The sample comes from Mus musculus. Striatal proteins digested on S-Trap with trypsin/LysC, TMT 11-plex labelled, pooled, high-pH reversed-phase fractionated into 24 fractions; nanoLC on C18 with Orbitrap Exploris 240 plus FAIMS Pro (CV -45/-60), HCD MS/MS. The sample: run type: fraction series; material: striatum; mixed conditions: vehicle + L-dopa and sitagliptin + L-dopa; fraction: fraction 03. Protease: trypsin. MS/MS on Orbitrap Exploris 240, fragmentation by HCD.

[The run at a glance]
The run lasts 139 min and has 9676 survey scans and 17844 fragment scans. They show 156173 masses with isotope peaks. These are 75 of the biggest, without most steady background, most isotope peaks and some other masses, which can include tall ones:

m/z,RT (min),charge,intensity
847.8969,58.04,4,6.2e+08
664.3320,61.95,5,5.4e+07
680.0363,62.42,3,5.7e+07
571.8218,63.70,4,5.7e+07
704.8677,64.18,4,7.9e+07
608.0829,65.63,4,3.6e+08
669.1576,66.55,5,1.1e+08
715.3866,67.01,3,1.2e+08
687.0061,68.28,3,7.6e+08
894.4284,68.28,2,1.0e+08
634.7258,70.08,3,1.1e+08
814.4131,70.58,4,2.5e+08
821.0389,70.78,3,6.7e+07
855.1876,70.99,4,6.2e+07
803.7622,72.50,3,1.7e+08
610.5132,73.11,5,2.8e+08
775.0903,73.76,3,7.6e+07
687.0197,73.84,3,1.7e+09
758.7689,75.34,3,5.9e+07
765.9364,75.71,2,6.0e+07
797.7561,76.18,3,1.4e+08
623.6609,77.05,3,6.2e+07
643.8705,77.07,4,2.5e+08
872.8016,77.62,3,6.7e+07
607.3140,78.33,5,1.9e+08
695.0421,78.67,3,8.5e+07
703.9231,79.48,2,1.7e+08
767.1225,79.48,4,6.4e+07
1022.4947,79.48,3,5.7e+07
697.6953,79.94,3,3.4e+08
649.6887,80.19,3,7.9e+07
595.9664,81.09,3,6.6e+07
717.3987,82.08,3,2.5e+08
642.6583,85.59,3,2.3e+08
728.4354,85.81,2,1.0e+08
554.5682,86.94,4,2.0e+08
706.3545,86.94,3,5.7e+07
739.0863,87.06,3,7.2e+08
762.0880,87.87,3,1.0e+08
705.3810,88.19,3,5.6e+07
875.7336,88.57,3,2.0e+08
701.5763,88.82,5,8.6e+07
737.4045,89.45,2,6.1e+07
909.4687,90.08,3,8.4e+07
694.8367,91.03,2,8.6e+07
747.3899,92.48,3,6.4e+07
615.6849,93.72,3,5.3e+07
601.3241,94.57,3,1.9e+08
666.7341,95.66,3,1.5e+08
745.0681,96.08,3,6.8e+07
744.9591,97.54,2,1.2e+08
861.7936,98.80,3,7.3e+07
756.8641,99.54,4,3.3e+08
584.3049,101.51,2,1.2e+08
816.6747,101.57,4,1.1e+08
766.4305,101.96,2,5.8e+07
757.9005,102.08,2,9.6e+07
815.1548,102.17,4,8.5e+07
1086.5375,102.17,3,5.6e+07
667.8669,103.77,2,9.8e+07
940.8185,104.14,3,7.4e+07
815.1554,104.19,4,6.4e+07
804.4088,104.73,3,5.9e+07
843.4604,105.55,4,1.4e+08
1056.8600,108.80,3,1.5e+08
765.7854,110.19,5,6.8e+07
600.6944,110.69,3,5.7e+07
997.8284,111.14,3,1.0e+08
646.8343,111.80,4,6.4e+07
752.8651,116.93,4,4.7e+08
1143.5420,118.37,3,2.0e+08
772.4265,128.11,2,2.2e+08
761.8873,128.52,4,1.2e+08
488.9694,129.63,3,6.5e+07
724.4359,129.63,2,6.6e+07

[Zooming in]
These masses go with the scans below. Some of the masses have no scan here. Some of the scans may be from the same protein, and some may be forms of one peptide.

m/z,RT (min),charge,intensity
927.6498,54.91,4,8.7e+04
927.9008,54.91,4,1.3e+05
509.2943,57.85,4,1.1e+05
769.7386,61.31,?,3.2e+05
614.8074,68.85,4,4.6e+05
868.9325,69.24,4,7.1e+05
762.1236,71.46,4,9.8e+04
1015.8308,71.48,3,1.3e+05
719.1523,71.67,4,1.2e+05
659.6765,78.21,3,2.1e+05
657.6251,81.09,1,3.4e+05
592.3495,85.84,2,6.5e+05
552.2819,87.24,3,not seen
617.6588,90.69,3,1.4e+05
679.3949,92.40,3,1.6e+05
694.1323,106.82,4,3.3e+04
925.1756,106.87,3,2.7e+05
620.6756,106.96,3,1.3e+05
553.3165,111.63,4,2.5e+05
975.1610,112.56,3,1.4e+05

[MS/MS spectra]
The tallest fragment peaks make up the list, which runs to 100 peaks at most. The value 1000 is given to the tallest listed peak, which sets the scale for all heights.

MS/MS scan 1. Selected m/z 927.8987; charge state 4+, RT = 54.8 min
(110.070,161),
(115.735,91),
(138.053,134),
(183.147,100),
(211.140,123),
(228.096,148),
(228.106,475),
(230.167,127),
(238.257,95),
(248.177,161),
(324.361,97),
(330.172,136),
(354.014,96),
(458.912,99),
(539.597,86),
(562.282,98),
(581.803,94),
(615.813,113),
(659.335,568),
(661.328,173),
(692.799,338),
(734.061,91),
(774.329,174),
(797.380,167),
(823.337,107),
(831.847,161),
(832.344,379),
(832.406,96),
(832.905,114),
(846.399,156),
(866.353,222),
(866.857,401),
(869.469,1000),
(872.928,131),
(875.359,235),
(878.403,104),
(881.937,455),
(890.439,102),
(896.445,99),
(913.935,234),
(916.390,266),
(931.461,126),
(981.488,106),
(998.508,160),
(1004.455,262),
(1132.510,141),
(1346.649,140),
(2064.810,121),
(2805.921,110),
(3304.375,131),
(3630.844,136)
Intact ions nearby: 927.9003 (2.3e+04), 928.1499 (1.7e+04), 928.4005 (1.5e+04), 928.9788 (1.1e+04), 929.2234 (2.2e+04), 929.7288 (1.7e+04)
Likeliest peptide: (+229.16)-SQSELDDQHDYDSVASDEDTDQEPLPSAGATR as its M+1 isotope (prob. 0.85)
Peaks accounted for: 562.282 y6+ | 659.335 y7+ | 330.172 y7++ | 869.469 y9+ | 998.508 y10+ | 661.328 b4+ | 1004.455 b7+ | 1132.510 b8+ | 692.799 b10++ | 774.329 b11++ | 831.847 b12++ | 875.359 b13++ | 3304.375 b28+ | 981.488 y10-NH3+ | 823.337 b12-NH3++ | 866.353 b13-H2O++ | 183.147 internal PL-CO | 211.140 internal PL | 110.070 immonium H | 230.167 intact tag | 832.344 b12++ M+1 | 866.857 b13-H2O++ M+1

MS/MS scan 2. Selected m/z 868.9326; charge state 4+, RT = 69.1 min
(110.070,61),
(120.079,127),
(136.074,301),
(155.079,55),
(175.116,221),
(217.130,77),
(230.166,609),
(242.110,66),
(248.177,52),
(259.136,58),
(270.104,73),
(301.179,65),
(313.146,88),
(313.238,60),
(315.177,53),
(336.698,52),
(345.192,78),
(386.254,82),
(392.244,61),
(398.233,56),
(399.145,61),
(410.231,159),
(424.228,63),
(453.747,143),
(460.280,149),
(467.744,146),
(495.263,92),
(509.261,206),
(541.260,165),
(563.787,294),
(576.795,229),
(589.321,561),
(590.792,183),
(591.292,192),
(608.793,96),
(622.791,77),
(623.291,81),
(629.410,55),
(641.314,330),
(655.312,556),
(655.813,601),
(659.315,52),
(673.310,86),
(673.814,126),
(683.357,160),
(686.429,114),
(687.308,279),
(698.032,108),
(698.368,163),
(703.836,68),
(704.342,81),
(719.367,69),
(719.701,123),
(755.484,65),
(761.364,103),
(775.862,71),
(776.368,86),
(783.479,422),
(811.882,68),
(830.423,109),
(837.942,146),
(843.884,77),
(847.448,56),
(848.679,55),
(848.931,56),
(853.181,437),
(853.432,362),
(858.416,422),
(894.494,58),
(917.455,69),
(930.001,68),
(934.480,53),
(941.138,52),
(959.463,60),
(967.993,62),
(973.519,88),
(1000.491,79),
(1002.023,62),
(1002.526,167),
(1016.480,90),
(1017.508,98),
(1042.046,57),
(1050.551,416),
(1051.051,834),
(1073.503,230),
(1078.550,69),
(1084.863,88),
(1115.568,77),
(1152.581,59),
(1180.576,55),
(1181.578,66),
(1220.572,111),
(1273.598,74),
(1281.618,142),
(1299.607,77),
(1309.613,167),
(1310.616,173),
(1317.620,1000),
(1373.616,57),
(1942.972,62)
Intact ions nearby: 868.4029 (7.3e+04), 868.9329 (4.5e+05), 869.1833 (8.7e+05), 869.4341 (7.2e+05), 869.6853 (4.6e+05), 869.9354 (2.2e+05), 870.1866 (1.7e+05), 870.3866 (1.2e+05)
Likeliest peptide: (+229.16)-DRQAFSM(+15.99)YEPGSALK(+229.16)PFGGTPGDELATR (prob. 0.99)
Peaks accounted for: 175.116 y1+ | 460.280 y4+ | 589.321 y5+ | 704.342 y6+ | 761.364 y7+ | 858.416 y8+ | 959.463 y9+ | 1016.480 y10+ | 1073.503 y11+ | 1220.572 y12+ | 1317.620 y13+ | 659.315 y13++ | 837.942 y14++ | 930.001 y16++ | 973.519 y17++ | 1002.023 y18++ | 1050.551 y19++ | 345.192 b1+ | 315.177 b3++ | 847.448 b5+ | 424.228 b5++ | 934.480 b6+ | 467.744 b6++ | 541.260 b7++ | 622.791 b8++ | 1373.616 b9+ | 687.308 b9++ | 1078.550 b15++ | 719.367 b15+++ | 259.136 y2-NH3+ | 1299.607 y13-H2O+ | 1042.046 y19-NH3++ | 683.357 b4-NH3+ | 830.423 b5-NH3+ | 917.455 b6-NH3+ | 1180.576 b8-CH4SO+ | 1309.613 b9-CH4SO+ | 242.110 internal PGS | 270.104 internal PGD | 313.146 internal PGSA | 399.145 internal PGDE | 629.410 internal SALK(+229.16) | 783.479 internal PGSALK(+229.16) | 120.079 immonium F | 136.074 immonium Y | 230.166 intact tag | 623.291 b8++ M+1 | 719.701 b15+++ M+1 | 1051.051 y19++ M+1 | 1181.578 b8-CH4SO+ M+1 | 1310.616 b9-CH4SO+ M+1

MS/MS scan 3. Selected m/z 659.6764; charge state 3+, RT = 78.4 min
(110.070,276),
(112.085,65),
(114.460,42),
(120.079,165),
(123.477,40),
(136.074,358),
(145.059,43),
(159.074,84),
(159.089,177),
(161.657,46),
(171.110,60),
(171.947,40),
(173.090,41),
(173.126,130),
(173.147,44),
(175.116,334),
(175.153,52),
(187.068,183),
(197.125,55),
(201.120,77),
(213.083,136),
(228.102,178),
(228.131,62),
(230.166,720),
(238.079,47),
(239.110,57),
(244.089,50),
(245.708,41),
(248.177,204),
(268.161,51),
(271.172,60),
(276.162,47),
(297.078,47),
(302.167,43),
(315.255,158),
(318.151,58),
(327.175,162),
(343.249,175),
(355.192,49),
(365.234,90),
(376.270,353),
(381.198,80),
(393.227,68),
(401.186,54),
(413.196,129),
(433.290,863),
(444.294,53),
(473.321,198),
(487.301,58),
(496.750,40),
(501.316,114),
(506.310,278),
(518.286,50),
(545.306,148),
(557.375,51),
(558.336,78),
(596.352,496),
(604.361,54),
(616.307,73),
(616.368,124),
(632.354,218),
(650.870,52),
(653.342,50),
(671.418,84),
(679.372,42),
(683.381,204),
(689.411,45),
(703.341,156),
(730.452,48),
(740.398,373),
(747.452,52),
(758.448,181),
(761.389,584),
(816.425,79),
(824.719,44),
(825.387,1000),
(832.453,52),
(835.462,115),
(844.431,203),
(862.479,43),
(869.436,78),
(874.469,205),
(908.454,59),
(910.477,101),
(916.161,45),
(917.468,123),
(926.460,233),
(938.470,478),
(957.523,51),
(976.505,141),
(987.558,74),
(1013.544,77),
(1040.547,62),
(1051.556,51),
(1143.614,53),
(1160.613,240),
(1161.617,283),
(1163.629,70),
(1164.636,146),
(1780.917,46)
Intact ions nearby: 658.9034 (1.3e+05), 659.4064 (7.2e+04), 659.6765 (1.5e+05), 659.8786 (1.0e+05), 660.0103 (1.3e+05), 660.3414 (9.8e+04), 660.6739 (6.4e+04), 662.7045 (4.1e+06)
Likeliest peptide: (+229.16)-YLM(+15.99)GDLLGEGSYGK(+229.16) (prob. 0.99)
Peaks accounted for: 376.270 y1+ | 433.290 y2+ | 596.352 y3+ | 683.381 y4+ | 740.398 y5+ | 869.436 y6+ | 926.460 y7+ | 393.227 b1+ | 506.310 b2+ | 653.342 b3+ | 825.387 b5+ | 938.470 b6+ | 1051.556 b7+ | 908.454 y7-H2O+ | 761.389 b5-CH4SO+ | 874.469 b6-CH4SO+ | 987.558 b7-CH4SO+ | 365.234 a1+ | 910.477 a6+ | 244.089 internal GEG | 136.074 immonium Y | 230.166 intact tag

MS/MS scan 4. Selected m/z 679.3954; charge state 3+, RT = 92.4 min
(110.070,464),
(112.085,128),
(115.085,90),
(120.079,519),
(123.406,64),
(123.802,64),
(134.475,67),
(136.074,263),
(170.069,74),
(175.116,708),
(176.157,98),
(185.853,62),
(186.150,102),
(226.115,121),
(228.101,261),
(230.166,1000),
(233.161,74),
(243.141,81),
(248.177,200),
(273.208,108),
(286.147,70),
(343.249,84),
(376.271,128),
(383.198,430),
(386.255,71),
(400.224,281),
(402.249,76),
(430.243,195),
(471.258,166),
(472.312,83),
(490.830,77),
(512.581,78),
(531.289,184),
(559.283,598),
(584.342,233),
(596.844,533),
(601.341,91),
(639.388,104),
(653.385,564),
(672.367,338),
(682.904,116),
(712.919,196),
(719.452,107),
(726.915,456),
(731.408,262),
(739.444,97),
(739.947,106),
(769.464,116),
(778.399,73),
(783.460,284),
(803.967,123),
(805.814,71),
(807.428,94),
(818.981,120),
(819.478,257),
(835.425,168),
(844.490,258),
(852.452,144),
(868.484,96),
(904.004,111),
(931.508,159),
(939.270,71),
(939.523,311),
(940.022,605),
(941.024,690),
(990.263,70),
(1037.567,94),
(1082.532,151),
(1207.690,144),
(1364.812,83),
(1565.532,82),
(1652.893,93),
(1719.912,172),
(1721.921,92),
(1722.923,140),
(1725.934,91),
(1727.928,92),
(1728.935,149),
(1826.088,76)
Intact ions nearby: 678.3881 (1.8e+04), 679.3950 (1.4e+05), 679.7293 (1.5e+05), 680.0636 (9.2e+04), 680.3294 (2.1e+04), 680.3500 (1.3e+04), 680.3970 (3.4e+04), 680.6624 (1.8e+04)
Likeliest peptide: (+229.16)-AEEIYK(+229.16)LFLAPGAR (prob. 0.99)
Peaks accounted for: 175.116 y1+ | 400.224 y4+ | 471.258 y5+ | 584.342 y6+ | 731.408 y7+ | 844.490 y8+ | 1364.812 y10+ | 682.904 y10++ | 739.444 y11++ | 803.967 y12++ | 868.484 y13++ | 430.243 b2+ | 559.283 b3+ | 672.367 b4+ | 835.425 b5+ | 596.844 b6++ | 653.385 b7++ | 726.915 b8++ | 783.460 b9++ | 818.981 b10++ | 286.147 y3-NH3+ | 383.198 y4-NH3+ | 273.208 a1+ | 402.249 a2+ | 531.289 a3+ | 807.428 a5+ | 226.115 internal APG | 112.085 immonium R-NH3 | 120.079 immonium F | 136.074 immonium Y | 230.166 intact tag | 739.947 y11++ M+1

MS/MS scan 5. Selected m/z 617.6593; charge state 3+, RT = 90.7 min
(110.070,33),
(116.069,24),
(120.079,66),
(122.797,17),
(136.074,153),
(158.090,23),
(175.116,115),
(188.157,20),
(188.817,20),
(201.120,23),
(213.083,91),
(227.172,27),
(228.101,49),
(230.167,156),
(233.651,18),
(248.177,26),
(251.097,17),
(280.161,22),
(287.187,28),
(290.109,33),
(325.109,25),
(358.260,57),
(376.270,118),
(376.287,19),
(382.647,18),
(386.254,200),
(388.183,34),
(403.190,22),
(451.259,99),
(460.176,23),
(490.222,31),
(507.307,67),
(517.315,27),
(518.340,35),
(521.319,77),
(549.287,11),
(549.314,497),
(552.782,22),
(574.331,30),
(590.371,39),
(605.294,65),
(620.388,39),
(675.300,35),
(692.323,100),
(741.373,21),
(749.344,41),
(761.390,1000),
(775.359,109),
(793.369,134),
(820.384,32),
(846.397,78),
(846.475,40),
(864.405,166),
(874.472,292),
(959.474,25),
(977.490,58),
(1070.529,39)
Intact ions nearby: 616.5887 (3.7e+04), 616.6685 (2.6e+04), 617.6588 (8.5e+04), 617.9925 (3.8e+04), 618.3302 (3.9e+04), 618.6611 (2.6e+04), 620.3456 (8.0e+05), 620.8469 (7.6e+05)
Likeliest peptide: (+229.16)-GVYPDLLATSGD(-18.01)YLR (prob. 0.75); alternatively (+229.16)-GVYPDLLATS(-18.01)GDYLR (prob. 0.10)
Peaks accounted for, assuming the first: 175.116 y1+ | 451.259 y3+ | 605.294 y5+ | 692.323 y6+ | 793.369 y7+ | 864.405 y8+ | 977.490 y9+ | 287.187 b1+ | 386.254 b2+ | 549.314 b3+ | 761.390 b5+ | 874.472 b6+ | 158.090 y1-NH3+ | 675.300 y6-NH3+ | 775.359 y7-H2O+ | 388.183 y7-H2O++ | 846.397 y8-H2O+ | 959.474 y9-H2O+ | 358.260 a2+ | 521.319 a3+ | 846.475 a6+ | 213.083 internal PD | 227.172 internal LL | 136.074 immonium Y | 230.167 intact tag

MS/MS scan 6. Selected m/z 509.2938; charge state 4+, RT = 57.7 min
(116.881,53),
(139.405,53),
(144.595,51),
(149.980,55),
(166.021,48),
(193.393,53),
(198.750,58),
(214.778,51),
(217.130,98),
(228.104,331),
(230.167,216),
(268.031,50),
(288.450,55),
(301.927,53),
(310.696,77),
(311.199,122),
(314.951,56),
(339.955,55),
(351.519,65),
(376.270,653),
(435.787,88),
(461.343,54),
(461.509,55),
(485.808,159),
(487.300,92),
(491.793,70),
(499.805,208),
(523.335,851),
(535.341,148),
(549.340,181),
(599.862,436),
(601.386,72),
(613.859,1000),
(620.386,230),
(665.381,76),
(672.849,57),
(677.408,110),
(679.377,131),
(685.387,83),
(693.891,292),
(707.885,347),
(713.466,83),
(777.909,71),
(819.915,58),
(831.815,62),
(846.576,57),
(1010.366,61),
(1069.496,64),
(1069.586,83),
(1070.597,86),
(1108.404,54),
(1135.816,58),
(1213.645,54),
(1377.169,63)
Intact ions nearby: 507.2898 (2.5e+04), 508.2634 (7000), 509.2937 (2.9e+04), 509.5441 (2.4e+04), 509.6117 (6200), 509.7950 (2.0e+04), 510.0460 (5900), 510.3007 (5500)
Likeliest peptide: (+229.16)-KELIREVEMGPFK(+229.16) (prob. 0.65); alternatively K(+229.16)ELIREVEMGPFK(+229.16) (prob. 0.35)
Peaks accounted for, assuming the first: 376.270 y1+ | 523.335 y2+ | 620.386 y3+ | 310.696 y3++ | 677.408 y4+ | 487.300 b2+ | 713.466 b4+ | 499.805 b6++ | 549.340 b7++ | 613.859 b8++ | 679.377 b9++ | 707.885 b10++ | 230.167 intact tag

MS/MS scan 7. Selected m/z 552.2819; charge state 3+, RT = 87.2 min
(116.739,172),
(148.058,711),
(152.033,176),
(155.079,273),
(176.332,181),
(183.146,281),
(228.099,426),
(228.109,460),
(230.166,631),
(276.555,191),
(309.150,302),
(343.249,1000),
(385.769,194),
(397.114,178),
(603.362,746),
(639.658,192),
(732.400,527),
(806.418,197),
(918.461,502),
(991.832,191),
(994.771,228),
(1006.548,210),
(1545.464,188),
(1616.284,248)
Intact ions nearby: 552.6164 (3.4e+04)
Likeliest peptide: (+229.16)-IPYEEGPGPGPLAE (prob. 0.90)
Peaks accounted for: 148.058 y1+ | 343.249 b1+ | 603.362 b3+ | 732.400 b4+ | 918.461 b6+ | 155.079 internal GP | 309.150 internal GPGP | 230.166 intact tag

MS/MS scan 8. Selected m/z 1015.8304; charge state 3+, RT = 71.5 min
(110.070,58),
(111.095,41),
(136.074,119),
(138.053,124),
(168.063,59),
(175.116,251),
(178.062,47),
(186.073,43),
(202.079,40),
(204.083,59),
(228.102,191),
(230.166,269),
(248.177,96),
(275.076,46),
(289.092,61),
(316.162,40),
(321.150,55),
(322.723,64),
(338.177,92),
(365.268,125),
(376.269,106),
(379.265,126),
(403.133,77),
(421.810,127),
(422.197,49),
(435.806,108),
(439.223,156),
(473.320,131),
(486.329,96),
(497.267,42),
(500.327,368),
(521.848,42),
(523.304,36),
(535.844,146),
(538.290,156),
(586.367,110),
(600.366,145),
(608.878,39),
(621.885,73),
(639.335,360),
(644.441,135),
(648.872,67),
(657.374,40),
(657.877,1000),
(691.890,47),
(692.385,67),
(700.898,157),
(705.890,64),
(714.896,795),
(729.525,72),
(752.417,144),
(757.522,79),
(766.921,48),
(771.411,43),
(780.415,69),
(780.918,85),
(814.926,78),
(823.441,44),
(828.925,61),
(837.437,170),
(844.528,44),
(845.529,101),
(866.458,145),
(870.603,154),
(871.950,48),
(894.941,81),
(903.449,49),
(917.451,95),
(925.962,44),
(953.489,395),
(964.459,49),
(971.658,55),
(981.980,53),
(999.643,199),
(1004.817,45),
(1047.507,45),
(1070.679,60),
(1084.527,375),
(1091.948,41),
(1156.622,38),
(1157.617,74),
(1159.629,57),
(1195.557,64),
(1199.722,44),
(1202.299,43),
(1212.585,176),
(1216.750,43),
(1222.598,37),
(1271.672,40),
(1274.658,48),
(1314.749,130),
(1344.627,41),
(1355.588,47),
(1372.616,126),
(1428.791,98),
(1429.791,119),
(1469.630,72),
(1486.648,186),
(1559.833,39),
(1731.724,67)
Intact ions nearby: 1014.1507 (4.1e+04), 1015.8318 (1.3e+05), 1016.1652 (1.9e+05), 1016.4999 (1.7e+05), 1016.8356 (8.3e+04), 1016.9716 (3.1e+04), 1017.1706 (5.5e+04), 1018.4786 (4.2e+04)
Likeliest peptide: (+229.16)-GK(+229.16)LIEAEDNMNC(+57.02)QMSNITVTYR (prob. 0.99)
Peaks accounted for: 175.116 y1+ | 338.177 y2+ | 439.223 y3+ | 538.290 y4+ | 639.335 y5+ | 752.417 y6+ | 866.458 y7+ | 953.489 y8+ | 1084.527 y9+ | 1212.585 y10+ | 1372.616 y11+ | 1486.648 y12+ | 1731.724 y14+ | 644.441 b2+ | 322.723 b2++ | 757.522 b3+ | 379.265 b3++ | 870.603 b4+ | 435.806 b4++ | 999.643 b5+ | 500.327 b5++ | 1070.679 b6+ | 535.844 b6++ | 1199.722 b7+ | 600.366 b7++ | 1314.749 b8+ | 657.877 b8++ | 1428.791 b9+ | 714.896 b9++ | 1559.833 b10+ | 780.415 b10++ | 837.437 b11++ | 917.451 b12++ | 321.150 y2-NH3+ | 422.197 y3-NH3+ | 1195.557 y10-NH3+ | 1355.588 y11-NH3+ | 1469.630 y12-NH3+ | 648.872 b8-H2O++ | 705.890 b9-H2O++ | 771.411 b10-H2O++ | 828.925 b11-NH3++ | 729.525 a3+ | 202.079 internal SN | 275.076 internal NC(+57.02) | 289.092 internal C(+57.02)Q | 403.133 internal NC(+57.02)Q | 136.074 immonium Y | 230.166 intact tag | 780.918 b10++ M+1 | 1429.791 b9+ M+1

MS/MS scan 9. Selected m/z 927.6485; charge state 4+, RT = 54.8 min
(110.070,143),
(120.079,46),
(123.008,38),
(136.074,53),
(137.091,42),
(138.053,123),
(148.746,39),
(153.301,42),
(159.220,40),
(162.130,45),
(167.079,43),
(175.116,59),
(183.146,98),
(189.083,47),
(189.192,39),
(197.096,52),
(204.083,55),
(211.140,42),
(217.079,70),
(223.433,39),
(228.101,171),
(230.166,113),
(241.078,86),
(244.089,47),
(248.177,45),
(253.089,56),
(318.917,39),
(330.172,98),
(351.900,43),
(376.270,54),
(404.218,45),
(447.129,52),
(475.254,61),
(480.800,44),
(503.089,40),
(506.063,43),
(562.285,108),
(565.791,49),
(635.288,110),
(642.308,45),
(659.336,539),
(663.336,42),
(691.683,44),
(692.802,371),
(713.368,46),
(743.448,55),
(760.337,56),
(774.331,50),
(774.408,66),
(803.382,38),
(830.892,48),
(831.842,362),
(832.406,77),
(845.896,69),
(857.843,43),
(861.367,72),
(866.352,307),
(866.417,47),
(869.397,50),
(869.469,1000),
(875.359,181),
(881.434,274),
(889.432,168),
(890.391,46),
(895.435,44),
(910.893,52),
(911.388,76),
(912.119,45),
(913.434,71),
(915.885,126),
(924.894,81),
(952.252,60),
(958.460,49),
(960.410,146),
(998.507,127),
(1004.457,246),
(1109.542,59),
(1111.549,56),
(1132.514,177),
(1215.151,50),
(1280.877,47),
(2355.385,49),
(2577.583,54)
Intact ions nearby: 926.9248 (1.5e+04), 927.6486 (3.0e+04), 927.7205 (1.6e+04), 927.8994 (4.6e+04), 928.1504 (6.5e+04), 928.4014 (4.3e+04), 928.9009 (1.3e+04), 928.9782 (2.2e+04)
Likeliest peptide: (+229.16)-SQSELDDQHDYDSVASDEDTDQEPLPSAGATR (prob. 0.99)
Peaks accounted for: 175.116 y1+ | 404.218 y4+ | 475.254 y5+ | 562.285 y6+ | 659.336 y7+ | 330.172 y7++ | 869.469 y9+ | 998.507 y10+ | 774.408 b5+ | 889.432 b6+ | 1004.457 b7+ | 1132.514 b8+ | 635.288 b9++ | 692.802 b10++ | 774.331 b11++ | 831.842 b12++ | 875.359 b13++ | 924.894 b14++ | 960.410 b15++ | 642.308 y7-NH3+ | 1109.542 y11-NH3+ | 866.352 b13-H2O++ | 915.885 b14-H2O++ | 183.146 internal PL-CO | 189.083 internal SE-CO | 211.140 internal PL | 217.079 internal SE | 244.089 internal DQ | 253.089 internal HD | 447.129 internal SDED | 110.070 immonium H | 136.074 immonium Y | 230.166 intact tag

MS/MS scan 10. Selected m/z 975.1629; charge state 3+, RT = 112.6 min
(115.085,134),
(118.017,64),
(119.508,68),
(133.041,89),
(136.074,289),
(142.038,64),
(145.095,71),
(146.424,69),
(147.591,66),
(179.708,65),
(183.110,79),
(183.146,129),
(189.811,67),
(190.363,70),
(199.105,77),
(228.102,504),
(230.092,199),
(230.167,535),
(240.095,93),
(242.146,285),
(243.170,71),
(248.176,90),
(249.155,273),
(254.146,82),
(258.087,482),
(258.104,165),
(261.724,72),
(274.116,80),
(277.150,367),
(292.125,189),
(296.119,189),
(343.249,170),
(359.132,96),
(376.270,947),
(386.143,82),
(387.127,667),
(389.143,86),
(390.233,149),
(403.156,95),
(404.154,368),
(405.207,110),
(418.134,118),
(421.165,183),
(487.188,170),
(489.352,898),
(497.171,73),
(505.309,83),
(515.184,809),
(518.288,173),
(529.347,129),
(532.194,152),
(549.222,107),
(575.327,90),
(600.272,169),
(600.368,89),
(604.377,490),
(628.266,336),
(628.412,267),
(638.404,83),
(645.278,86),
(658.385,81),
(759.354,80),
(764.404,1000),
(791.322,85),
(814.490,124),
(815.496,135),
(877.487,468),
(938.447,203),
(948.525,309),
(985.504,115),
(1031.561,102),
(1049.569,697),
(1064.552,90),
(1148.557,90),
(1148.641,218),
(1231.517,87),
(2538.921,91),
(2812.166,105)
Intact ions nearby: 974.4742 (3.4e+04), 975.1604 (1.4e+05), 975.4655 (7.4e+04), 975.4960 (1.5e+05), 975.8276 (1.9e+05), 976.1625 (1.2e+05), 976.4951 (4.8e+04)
Likeliest peptide: YLLQYQEPIPC(+57.02)EQLVTALC(+57.02)DIK(+229.16) (prob. 0.99)
Peaks accounted for: 376.270 y1+ | 489.352 y2+ | 604.377 y3+ | 764.404 y4+ | 877.487 y5+ | 948.525 y6+ | 1049.569 y7+ | 1148.641 y8+ | 277.150 b2+ | 390.233 b3+ | 518.288 b4+ | 938.447 b7+ | 1031.561 y7-H2O+ | 249.155 a2+ | 230.092 internal PC(+57.02)-CO | 240.095 internal QE-H2O | 242.146 internal LQ | 258.087 internal PC(+57.02) | 258.104 internal QE | 274.116 internal LC(+57.02) | 292.125 internal QY | 387.127 internal PC(+57.02)E | 389.143 internal LC(+57.02)D | 403.156 internal YQE-H2O | 405.207 internal LQY | 418.134 internal C(+57.02)EQ | 421.165 internal YQE | 515.184 internal PC(+57.02)EQ | 549.222 internal QYQE | 628.266 internal PC(+57.02)EQL | 133.041 immonium C(cam) | 136.074 immonium Y | 230.167 intact tag

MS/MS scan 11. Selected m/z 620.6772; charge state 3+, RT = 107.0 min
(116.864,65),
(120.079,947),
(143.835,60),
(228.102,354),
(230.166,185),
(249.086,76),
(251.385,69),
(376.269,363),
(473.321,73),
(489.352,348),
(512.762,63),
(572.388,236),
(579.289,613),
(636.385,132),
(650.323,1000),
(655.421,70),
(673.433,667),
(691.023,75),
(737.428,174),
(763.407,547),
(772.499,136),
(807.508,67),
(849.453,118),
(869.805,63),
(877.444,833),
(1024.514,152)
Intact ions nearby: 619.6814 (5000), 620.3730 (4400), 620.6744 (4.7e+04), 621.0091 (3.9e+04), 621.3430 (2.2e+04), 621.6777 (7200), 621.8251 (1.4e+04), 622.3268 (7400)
Likeliest peptide: (+229.16)-SFDALNFVTM(+15.99)LK(+229.16) (prob. 0.99)
Peaks accounted for: 376.269 y1+ | 489.352 y2+ | 636.385 y3+ | 737.428 y4+ | 579.289 b3+ | 650.323 b4+ | 763.407 b5+ | 877.444 b6+ | 1024.514 b7+ | 572.388 y3-CH4SO+ | 673.433 y4-CH4SO+ | 772.499 y5-CH4SO+ | 849.453 a6+ | 249.086 internal TM(+15.99) | 120.079 immonium F | 230.166 intact tag

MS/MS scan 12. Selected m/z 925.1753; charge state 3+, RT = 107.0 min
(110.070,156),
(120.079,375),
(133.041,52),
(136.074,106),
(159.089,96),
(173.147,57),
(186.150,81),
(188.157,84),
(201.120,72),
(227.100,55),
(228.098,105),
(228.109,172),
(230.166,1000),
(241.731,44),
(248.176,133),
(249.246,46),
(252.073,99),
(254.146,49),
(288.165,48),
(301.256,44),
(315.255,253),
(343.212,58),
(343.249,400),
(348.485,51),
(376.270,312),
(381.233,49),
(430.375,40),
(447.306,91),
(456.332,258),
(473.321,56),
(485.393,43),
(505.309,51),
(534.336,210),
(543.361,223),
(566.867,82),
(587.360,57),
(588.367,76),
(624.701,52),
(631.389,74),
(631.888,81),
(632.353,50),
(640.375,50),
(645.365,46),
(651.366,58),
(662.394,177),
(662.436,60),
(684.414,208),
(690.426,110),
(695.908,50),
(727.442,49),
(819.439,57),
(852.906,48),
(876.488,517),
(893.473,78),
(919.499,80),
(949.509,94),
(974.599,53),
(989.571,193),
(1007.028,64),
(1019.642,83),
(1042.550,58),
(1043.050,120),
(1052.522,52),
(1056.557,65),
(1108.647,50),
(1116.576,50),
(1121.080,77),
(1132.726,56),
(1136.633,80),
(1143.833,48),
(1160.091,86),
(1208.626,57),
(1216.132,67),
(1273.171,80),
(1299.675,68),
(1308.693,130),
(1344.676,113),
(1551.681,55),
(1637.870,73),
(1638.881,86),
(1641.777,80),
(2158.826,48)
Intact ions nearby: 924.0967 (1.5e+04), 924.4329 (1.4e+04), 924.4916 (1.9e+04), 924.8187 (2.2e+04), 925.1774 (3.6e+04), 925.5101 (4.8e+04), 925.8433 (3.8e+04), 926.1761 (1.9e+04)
Likeliest peptide: (+229.16)-LLSFADLFSC(+57.02)EELK(+229.16)QSAK(+229.16) (prob. 0.99)
Peaks accounted for: 376.270 y1+ | 447.306 y2+ | 534.336 y3+ | 662.394 y4+ | 1019.642 y5+ | 1132.726 y6+ | 566.867 y6++ | 631.389 y7++ | 695.908 y8++ | 1637.870 y10+ | 819.439 y10++ | 949.509 y12++ | 1007.028 y13++ | 1042.550 y14++ | 1216.132 y17++ | 343.249 b1+ | 456.332 b2+ | 543.361 b3+ | 690.426 b4+ | 876.488 b6+ | 989.571 b7+ | 1136.633 b8+ | 1641.777 b12+ | 1056.557 b14++ | 645.365 y4-NH3+ | 315.255 a1+ | 662.436 a4+ | 1108.647 a8+ | 919.499 p-NH3+++ | 201.120 internal LS | 120.079 immonium F | 133.041 immonium C(cam) | 230.166 intact tag | 631.888 y7++ M+1 | 1043.050 y14++ M+1 | 1638.881 y10+ M+1

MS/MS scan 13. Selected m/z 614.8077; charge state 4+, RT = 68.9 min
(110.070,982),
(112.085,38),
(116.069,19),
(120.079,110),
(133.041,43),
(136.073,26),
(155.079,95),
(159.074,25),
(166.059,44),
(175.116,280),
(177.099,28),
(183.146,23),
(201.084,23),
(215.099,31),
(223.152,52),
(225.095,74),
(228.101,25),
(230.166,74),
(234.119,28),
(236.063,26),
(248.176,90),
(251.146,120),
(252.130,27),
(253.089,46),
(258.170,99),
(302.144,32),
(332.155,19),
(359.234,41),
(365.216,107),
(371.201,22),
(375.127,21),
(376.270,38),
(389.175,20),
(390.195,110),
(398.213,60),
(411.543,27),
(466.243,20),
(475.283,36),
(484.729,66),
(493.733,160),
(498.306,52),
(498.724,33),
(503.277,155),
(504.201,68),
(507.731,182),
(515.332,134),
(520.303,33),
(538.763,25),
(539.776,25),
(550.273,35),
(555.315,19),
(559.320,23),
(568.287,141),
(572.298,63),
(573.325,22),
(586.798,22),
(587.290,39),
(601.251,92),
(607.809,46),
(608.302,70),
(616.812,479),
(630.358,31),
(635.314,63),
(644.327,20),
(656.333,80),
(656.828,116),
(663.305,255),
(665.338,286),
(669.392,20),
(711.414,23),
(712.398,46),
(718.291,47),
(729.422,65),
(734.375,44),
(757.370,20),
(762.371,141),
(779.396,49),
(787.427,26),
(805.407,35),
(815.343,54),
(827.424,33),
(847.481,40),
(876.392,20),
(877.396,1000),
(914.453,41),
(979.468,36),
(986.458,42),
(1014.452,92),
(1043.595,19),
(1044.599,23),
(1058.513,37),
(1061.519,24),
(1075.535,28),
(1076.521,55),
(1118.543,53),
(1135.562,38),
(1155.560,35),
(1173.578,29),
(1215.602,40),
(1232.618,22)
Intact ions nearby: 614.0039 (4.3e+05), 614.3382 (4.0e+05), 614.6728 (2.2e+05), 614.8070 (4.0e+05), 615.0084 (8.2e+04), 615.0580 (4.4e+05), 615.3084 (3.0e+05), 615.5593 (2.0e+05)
Likeliest peptide: (+229.16)-C(+57.02)LC(+57.02)VDHLPPGFSDVDALRR (prob. 0.99)
Peaks accounted for: 175.116 y1+ | 515.332 y4+ | 258.170 y4++ | 630.358 y5+ | 729.422 y6+ | 365.216 y6++ | 466.243 y8++ | 539.776 y9++ | 1135.562 y10+ | 568.287 y10++ | 1232.618 y11+ | 616.812 y11++ | 411.543 y11+++ | 665.338 y12++ | 390.195 b1+ | 503.277 b2+ | 663.305 b3+ | 762.371 b4+ | 877.396 b5+ | 1014.452 b6+ | 507.731 b6++ | 498.306 y4-NH3+ | 711.414 y6-H2O+ | 712.398 y6-NH3+ | 827.424 y7-NH3+ | 914.453 y8-NH3+ | 1061.519 y9-NH3+ | 1118.543 y10-NH3+ | 1215.602 y11-NH3+ | 607.809 y11-H2O++ | 608.302 y11-NH3++ | 656.333 y12-H2O++ | 656.828 y12-NH3++ | 498.724 b6-H2O++ | 475.283 a2+ | 635.314 a3+ | 734.375 a4+ | 986.458 a6+ | 155.079 internal PG | 215.099 internal VD | 223.152 internal HL-CO | 225.095 internal DH-CO | 251.146 internal HL | 252.130 internal PPG | 253.089 internal DH | 302.144 internal PGF | 375.127 internal C(+57.02)VD | 389.175 internal PGFS | 504.201 internal PGFSD | 601.251 internal PPGFSD | 110.070 immonium H | 112.085 immonium R-NH3 | 120.079 immonium F | 133.041 immonium C(cam) | 230.166 intact tag

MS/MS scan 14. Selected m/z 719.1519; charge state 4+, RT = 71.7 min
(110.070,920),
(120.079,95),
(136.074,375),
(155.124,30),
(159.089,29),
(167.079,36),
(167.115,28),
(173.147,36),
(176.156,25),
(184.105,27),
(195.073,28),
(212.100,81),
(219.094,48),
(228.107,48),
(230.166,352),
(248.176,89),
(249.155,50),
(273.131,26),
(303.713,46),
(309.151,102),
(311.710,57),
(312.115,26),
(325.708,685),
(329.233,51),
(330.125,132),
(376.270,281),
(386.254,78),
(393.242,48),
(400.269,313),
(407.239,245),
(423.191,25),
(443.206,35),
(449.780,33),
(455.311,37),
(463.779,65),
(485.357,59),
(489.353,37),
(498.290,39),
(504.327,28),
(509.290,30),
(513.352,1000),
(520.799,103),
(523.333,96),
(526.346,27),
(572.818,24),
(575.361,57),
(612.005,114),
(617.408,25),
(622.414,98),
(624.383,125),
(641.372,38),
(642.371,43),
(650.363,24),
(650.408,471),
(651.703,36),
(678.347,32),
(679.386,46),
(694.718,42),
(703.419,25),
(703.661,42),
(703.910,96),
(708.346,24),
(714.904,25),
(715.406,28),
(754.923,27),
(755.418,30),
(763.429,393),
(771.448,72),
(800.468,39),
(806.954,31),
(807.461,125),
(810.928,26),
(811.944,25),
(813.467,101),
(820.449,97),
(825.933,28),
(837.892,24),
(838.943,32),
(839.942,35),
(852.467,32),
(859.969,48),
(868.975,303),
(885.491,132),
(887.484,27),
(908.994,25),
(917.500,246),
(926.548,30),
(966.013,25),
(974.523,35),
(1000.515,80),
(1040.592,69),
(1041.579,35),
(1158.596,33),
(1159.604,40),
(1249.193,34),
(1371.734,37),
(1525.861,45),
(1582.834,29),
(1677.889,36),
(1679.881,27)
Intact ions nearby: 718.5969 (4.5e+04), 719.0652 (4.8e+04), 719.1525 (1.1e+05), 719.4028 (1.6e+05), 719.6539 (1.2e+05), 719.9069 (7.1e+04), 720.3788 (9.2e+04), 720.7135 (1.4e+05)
Likeliest peptide: (+229.16)-VAIHYINPPNPAK(+229.16)DNFTFK(+229.16) (prob. 0.99)
Peaks accounted for: 376.270 y1+ | 523.333 y2+ | 624.383 y3+ | 771.448 y4+ | 885.491 y5+ | 1000.515 y6+ | 679.386 y7++ | 714.904 y8++ | 1525.861 y9+ | 763.429 y9++ | 509.290 y9+++ | 820.449 y10++ | 868.975 y11++ | 917.500 y12++ | 612.005 y12+++ | 974.523 y13++ | 329.233 b1+ | 400.269 b2+ | 513.352 b3+ | 650.408 b4+ | 325.708 b4++ | 813.467 b5+ | 407.239 b5++ | 926.548 b6+ | 463.779 b6++ | 1040.592 b7+ | 520.799 b7++ | 754.923 y9-NH3++ | 811.944 y10-NH3++ | 859.969 y11-H2O++ | 908.994 y12-NH3++ | 966.013 y13-NH3++ | 485.357 a3+ | 622.414 a4+ | 184.105 internal NP-CO | 212.100 internal NP | 309.151 internal NPP | 423.191 internal NPPN | 526.346 internal PAK(+229.16) | 641.372 internal PAK(+229.16)D | 755.418 internal PAK(+229.16)DN | 852.467 internal PNPAK(+229.16)D | 110.070 immonium H | 120.079 immonium F | 136.074 immonium Y | 230.166 intact tag | 715.406 y8++ M+1

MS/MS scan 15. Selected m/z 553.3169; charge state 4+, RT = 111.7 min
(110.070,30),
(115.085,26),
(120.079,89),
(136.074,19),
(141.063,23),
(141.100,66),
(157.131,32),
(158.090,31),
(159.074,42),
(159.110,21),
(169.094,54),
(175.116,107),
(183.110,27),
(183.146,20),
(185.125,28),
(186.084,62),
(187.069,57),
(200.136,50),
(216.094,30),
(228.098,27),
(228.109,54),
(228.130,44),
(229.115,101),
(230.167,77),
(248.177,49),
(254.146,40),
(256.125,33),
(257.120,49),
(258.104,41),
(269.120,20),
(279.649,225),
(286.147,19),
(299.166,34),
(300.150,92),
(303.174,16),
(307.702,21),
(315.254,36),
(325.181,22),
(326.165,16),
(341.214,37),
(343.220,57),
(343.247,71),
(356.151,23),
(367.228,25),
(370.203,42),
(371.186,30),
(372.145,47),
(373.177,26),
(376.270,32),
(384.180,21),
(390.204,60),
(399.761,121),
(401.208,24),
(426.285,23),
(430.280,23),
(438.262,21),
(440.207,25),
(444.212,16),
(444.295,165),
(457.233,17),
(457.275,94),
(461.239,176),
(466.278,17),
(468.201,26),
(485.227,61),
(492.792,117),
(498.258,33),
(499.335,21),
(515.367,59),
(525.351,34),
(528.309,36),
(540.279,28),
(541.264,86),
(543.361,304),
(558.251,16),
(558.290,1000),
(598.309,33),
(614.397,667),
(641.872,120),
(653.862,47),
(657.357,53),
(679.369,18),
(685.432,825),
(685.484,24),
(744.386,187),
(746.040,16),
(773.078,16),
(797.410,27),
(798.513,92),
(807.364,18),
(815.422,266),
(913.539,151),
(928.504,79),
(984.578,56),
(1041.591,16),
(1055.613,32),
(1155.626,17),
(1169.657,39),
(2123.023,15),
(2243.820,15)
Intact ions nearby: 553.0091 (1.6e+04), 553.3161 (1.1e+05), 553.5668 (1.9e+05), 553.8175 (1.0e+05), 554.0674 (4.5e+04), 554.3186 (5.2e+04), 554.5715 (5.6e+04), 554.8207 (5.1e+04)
Likeliest peptide: (+229.16)-ITVAALDAANLLASVPASQR (prob. 0.99)
Peaks accounted for: 175.116 y1+ | 303.174 y2+ | 390.204 y3+ | 461.239 y4+ | 558.290 y5+ | 279.649 y5++ | 657.357 y6+ | 744.386 y7+ | 815.422 y8+ | 928.504 y9+ | 1041.591 y10+ | 1155.626 y11+ | 343.247 b1+ | 444.295 b2+ | 543.361 b3+ | 614.397 b4+ | 685.432 b5+ | 798.513 b6+ | 913.539 b7+ | 984.578 b8+ | 1055.613 b9+ | 1169.657 b10+ | 158.090 y1-NH3+ | 286.147 y2-NH3+ | 373.177 y3-NH3+ | 444.212 y4-NH3+ | 540.279 y5-H2O+ | 541.264 y5-NH3+ | 797.410 y8-H2O+ | 426.285 b2-H2O+ | 525.351 b3-H2O+ | 315.254 a1+ | 515.367 a3+ | 141.063 internal AS-H2O | 141.100 internal PA-CO | 157.131 internal AL-CO | 159.074 internal AS | 169.094 internal PA | 185.125 internal AL | 186.084 internal AN | 187.069 internal DA | 200.136 internal NL-CO | 216.094 internal SQ | 228.130 internal NL | 229.115 internal LD | 256.125 internal PAS | 257.120 internal AAN | 258.104 internal DAA | 299.166 internal ANL | 300.150 internal ALD | 341.214 internal NLL | 370.203 internal AANL | 371.186 internal AALD | 372.145 internal DAAN | 384.180 internal PASQ | 230.167 intact tag

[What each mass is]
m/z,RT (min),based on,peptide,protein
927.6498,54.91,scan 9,(+229.16)-SQSELDDQHDYDSVASDEDTDQEPLPSAGATR,Git1
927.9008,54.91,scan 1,(+229.16)-SQSELDDQHDYDSVASDEDTDQEPLPSAGATR as its M+1 isotope,Git1
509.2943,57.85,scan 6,(+229.16)-KELIREVEMGPFK(+229.16) (site uncertain),Cand1
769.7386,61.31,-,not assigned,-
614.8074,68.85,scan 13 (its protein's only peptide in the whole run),(+229.16)-C(+57.02)LC(+57.02)VDHLPPGFSDVDALRR,Raver1 (rests on one peptide)
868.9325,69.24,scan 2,(+229.16)-DRQAFSM(+15.99)YEPGSALK(+229.16)PFGGTPGDELATR,Git1
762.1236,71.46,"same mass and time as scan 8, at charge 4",(+229.16)-GK(+229.16)LIEAEDNMNC(+57.02)QMSNITVTYR,Snrpd3
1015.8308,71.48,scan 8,(+229.16)-GK(+229.16)LIEAEDNMNC(+57.02)QMSNITVTYR,Snrpd3
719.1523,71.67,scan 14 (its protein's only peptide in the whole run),(+229.16)-VAIHYINPPNPAK(+229.16)DNFTFK(+229.16),Rae1 (rests on one peptide)
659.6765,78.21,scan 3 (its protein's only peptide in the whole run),(+229.16)-YLM(+15.99)GDLLGEGSYGK(+229.16),Stk11 (rests on one peptide)
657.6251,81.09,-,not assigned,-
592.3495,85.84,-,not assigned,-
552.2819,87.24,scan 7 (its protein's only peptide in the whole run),(+229.16)-IPYEEGPGPGPLAE,Fosb (rests on one peptide)
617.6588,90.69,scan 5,(+229.16)-GVYPDLLATSGD(-18.01)YLR (site uncertain),Dcaf7
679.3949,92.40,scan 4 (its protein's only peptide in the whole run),(+229.16)-AEEIYK(+229.16)LFLAPGAR,Rgs9 (rests on one peptide)
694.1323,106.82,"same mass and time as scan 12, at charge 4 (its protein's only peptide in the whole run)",(+229.16)-LLSFADLFSC(+57.02)EELK(+229.16)QSAK(+229.16),Kbtbd2 (rests on one peptide)
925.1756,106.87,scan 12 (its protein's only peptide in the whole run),(+229.16)-LLSFADLFSC(+57.02)EELK(+229.16)QSAK(+229.16),Kbtbd2 (rests on one peptide)
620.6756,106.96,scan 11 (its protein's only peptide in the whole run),(+229.16)-SFDALNFVTM(+15.99)LK(+229.16),Ythdc2 (rests on one peptide)
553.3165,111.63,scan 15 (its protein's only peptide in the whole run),(+229.16)-ITVAALDAANLLASVPASQR,Cspg4 (rests on one peptide)
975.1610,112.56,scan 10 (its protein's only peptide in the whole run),YLLQYQEPIPC(+57.02)EQLVTALC(+57.02)DIK(+229.16),Psma4 (rests on one peptide)

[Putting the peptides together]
- Scans 1, 2 and 9: 2 peptides of ARF GTPase-activating protein GIT1 (Git1, Q68FF6). These scans cover residues 382-413 and 512-539 of its 770 residues.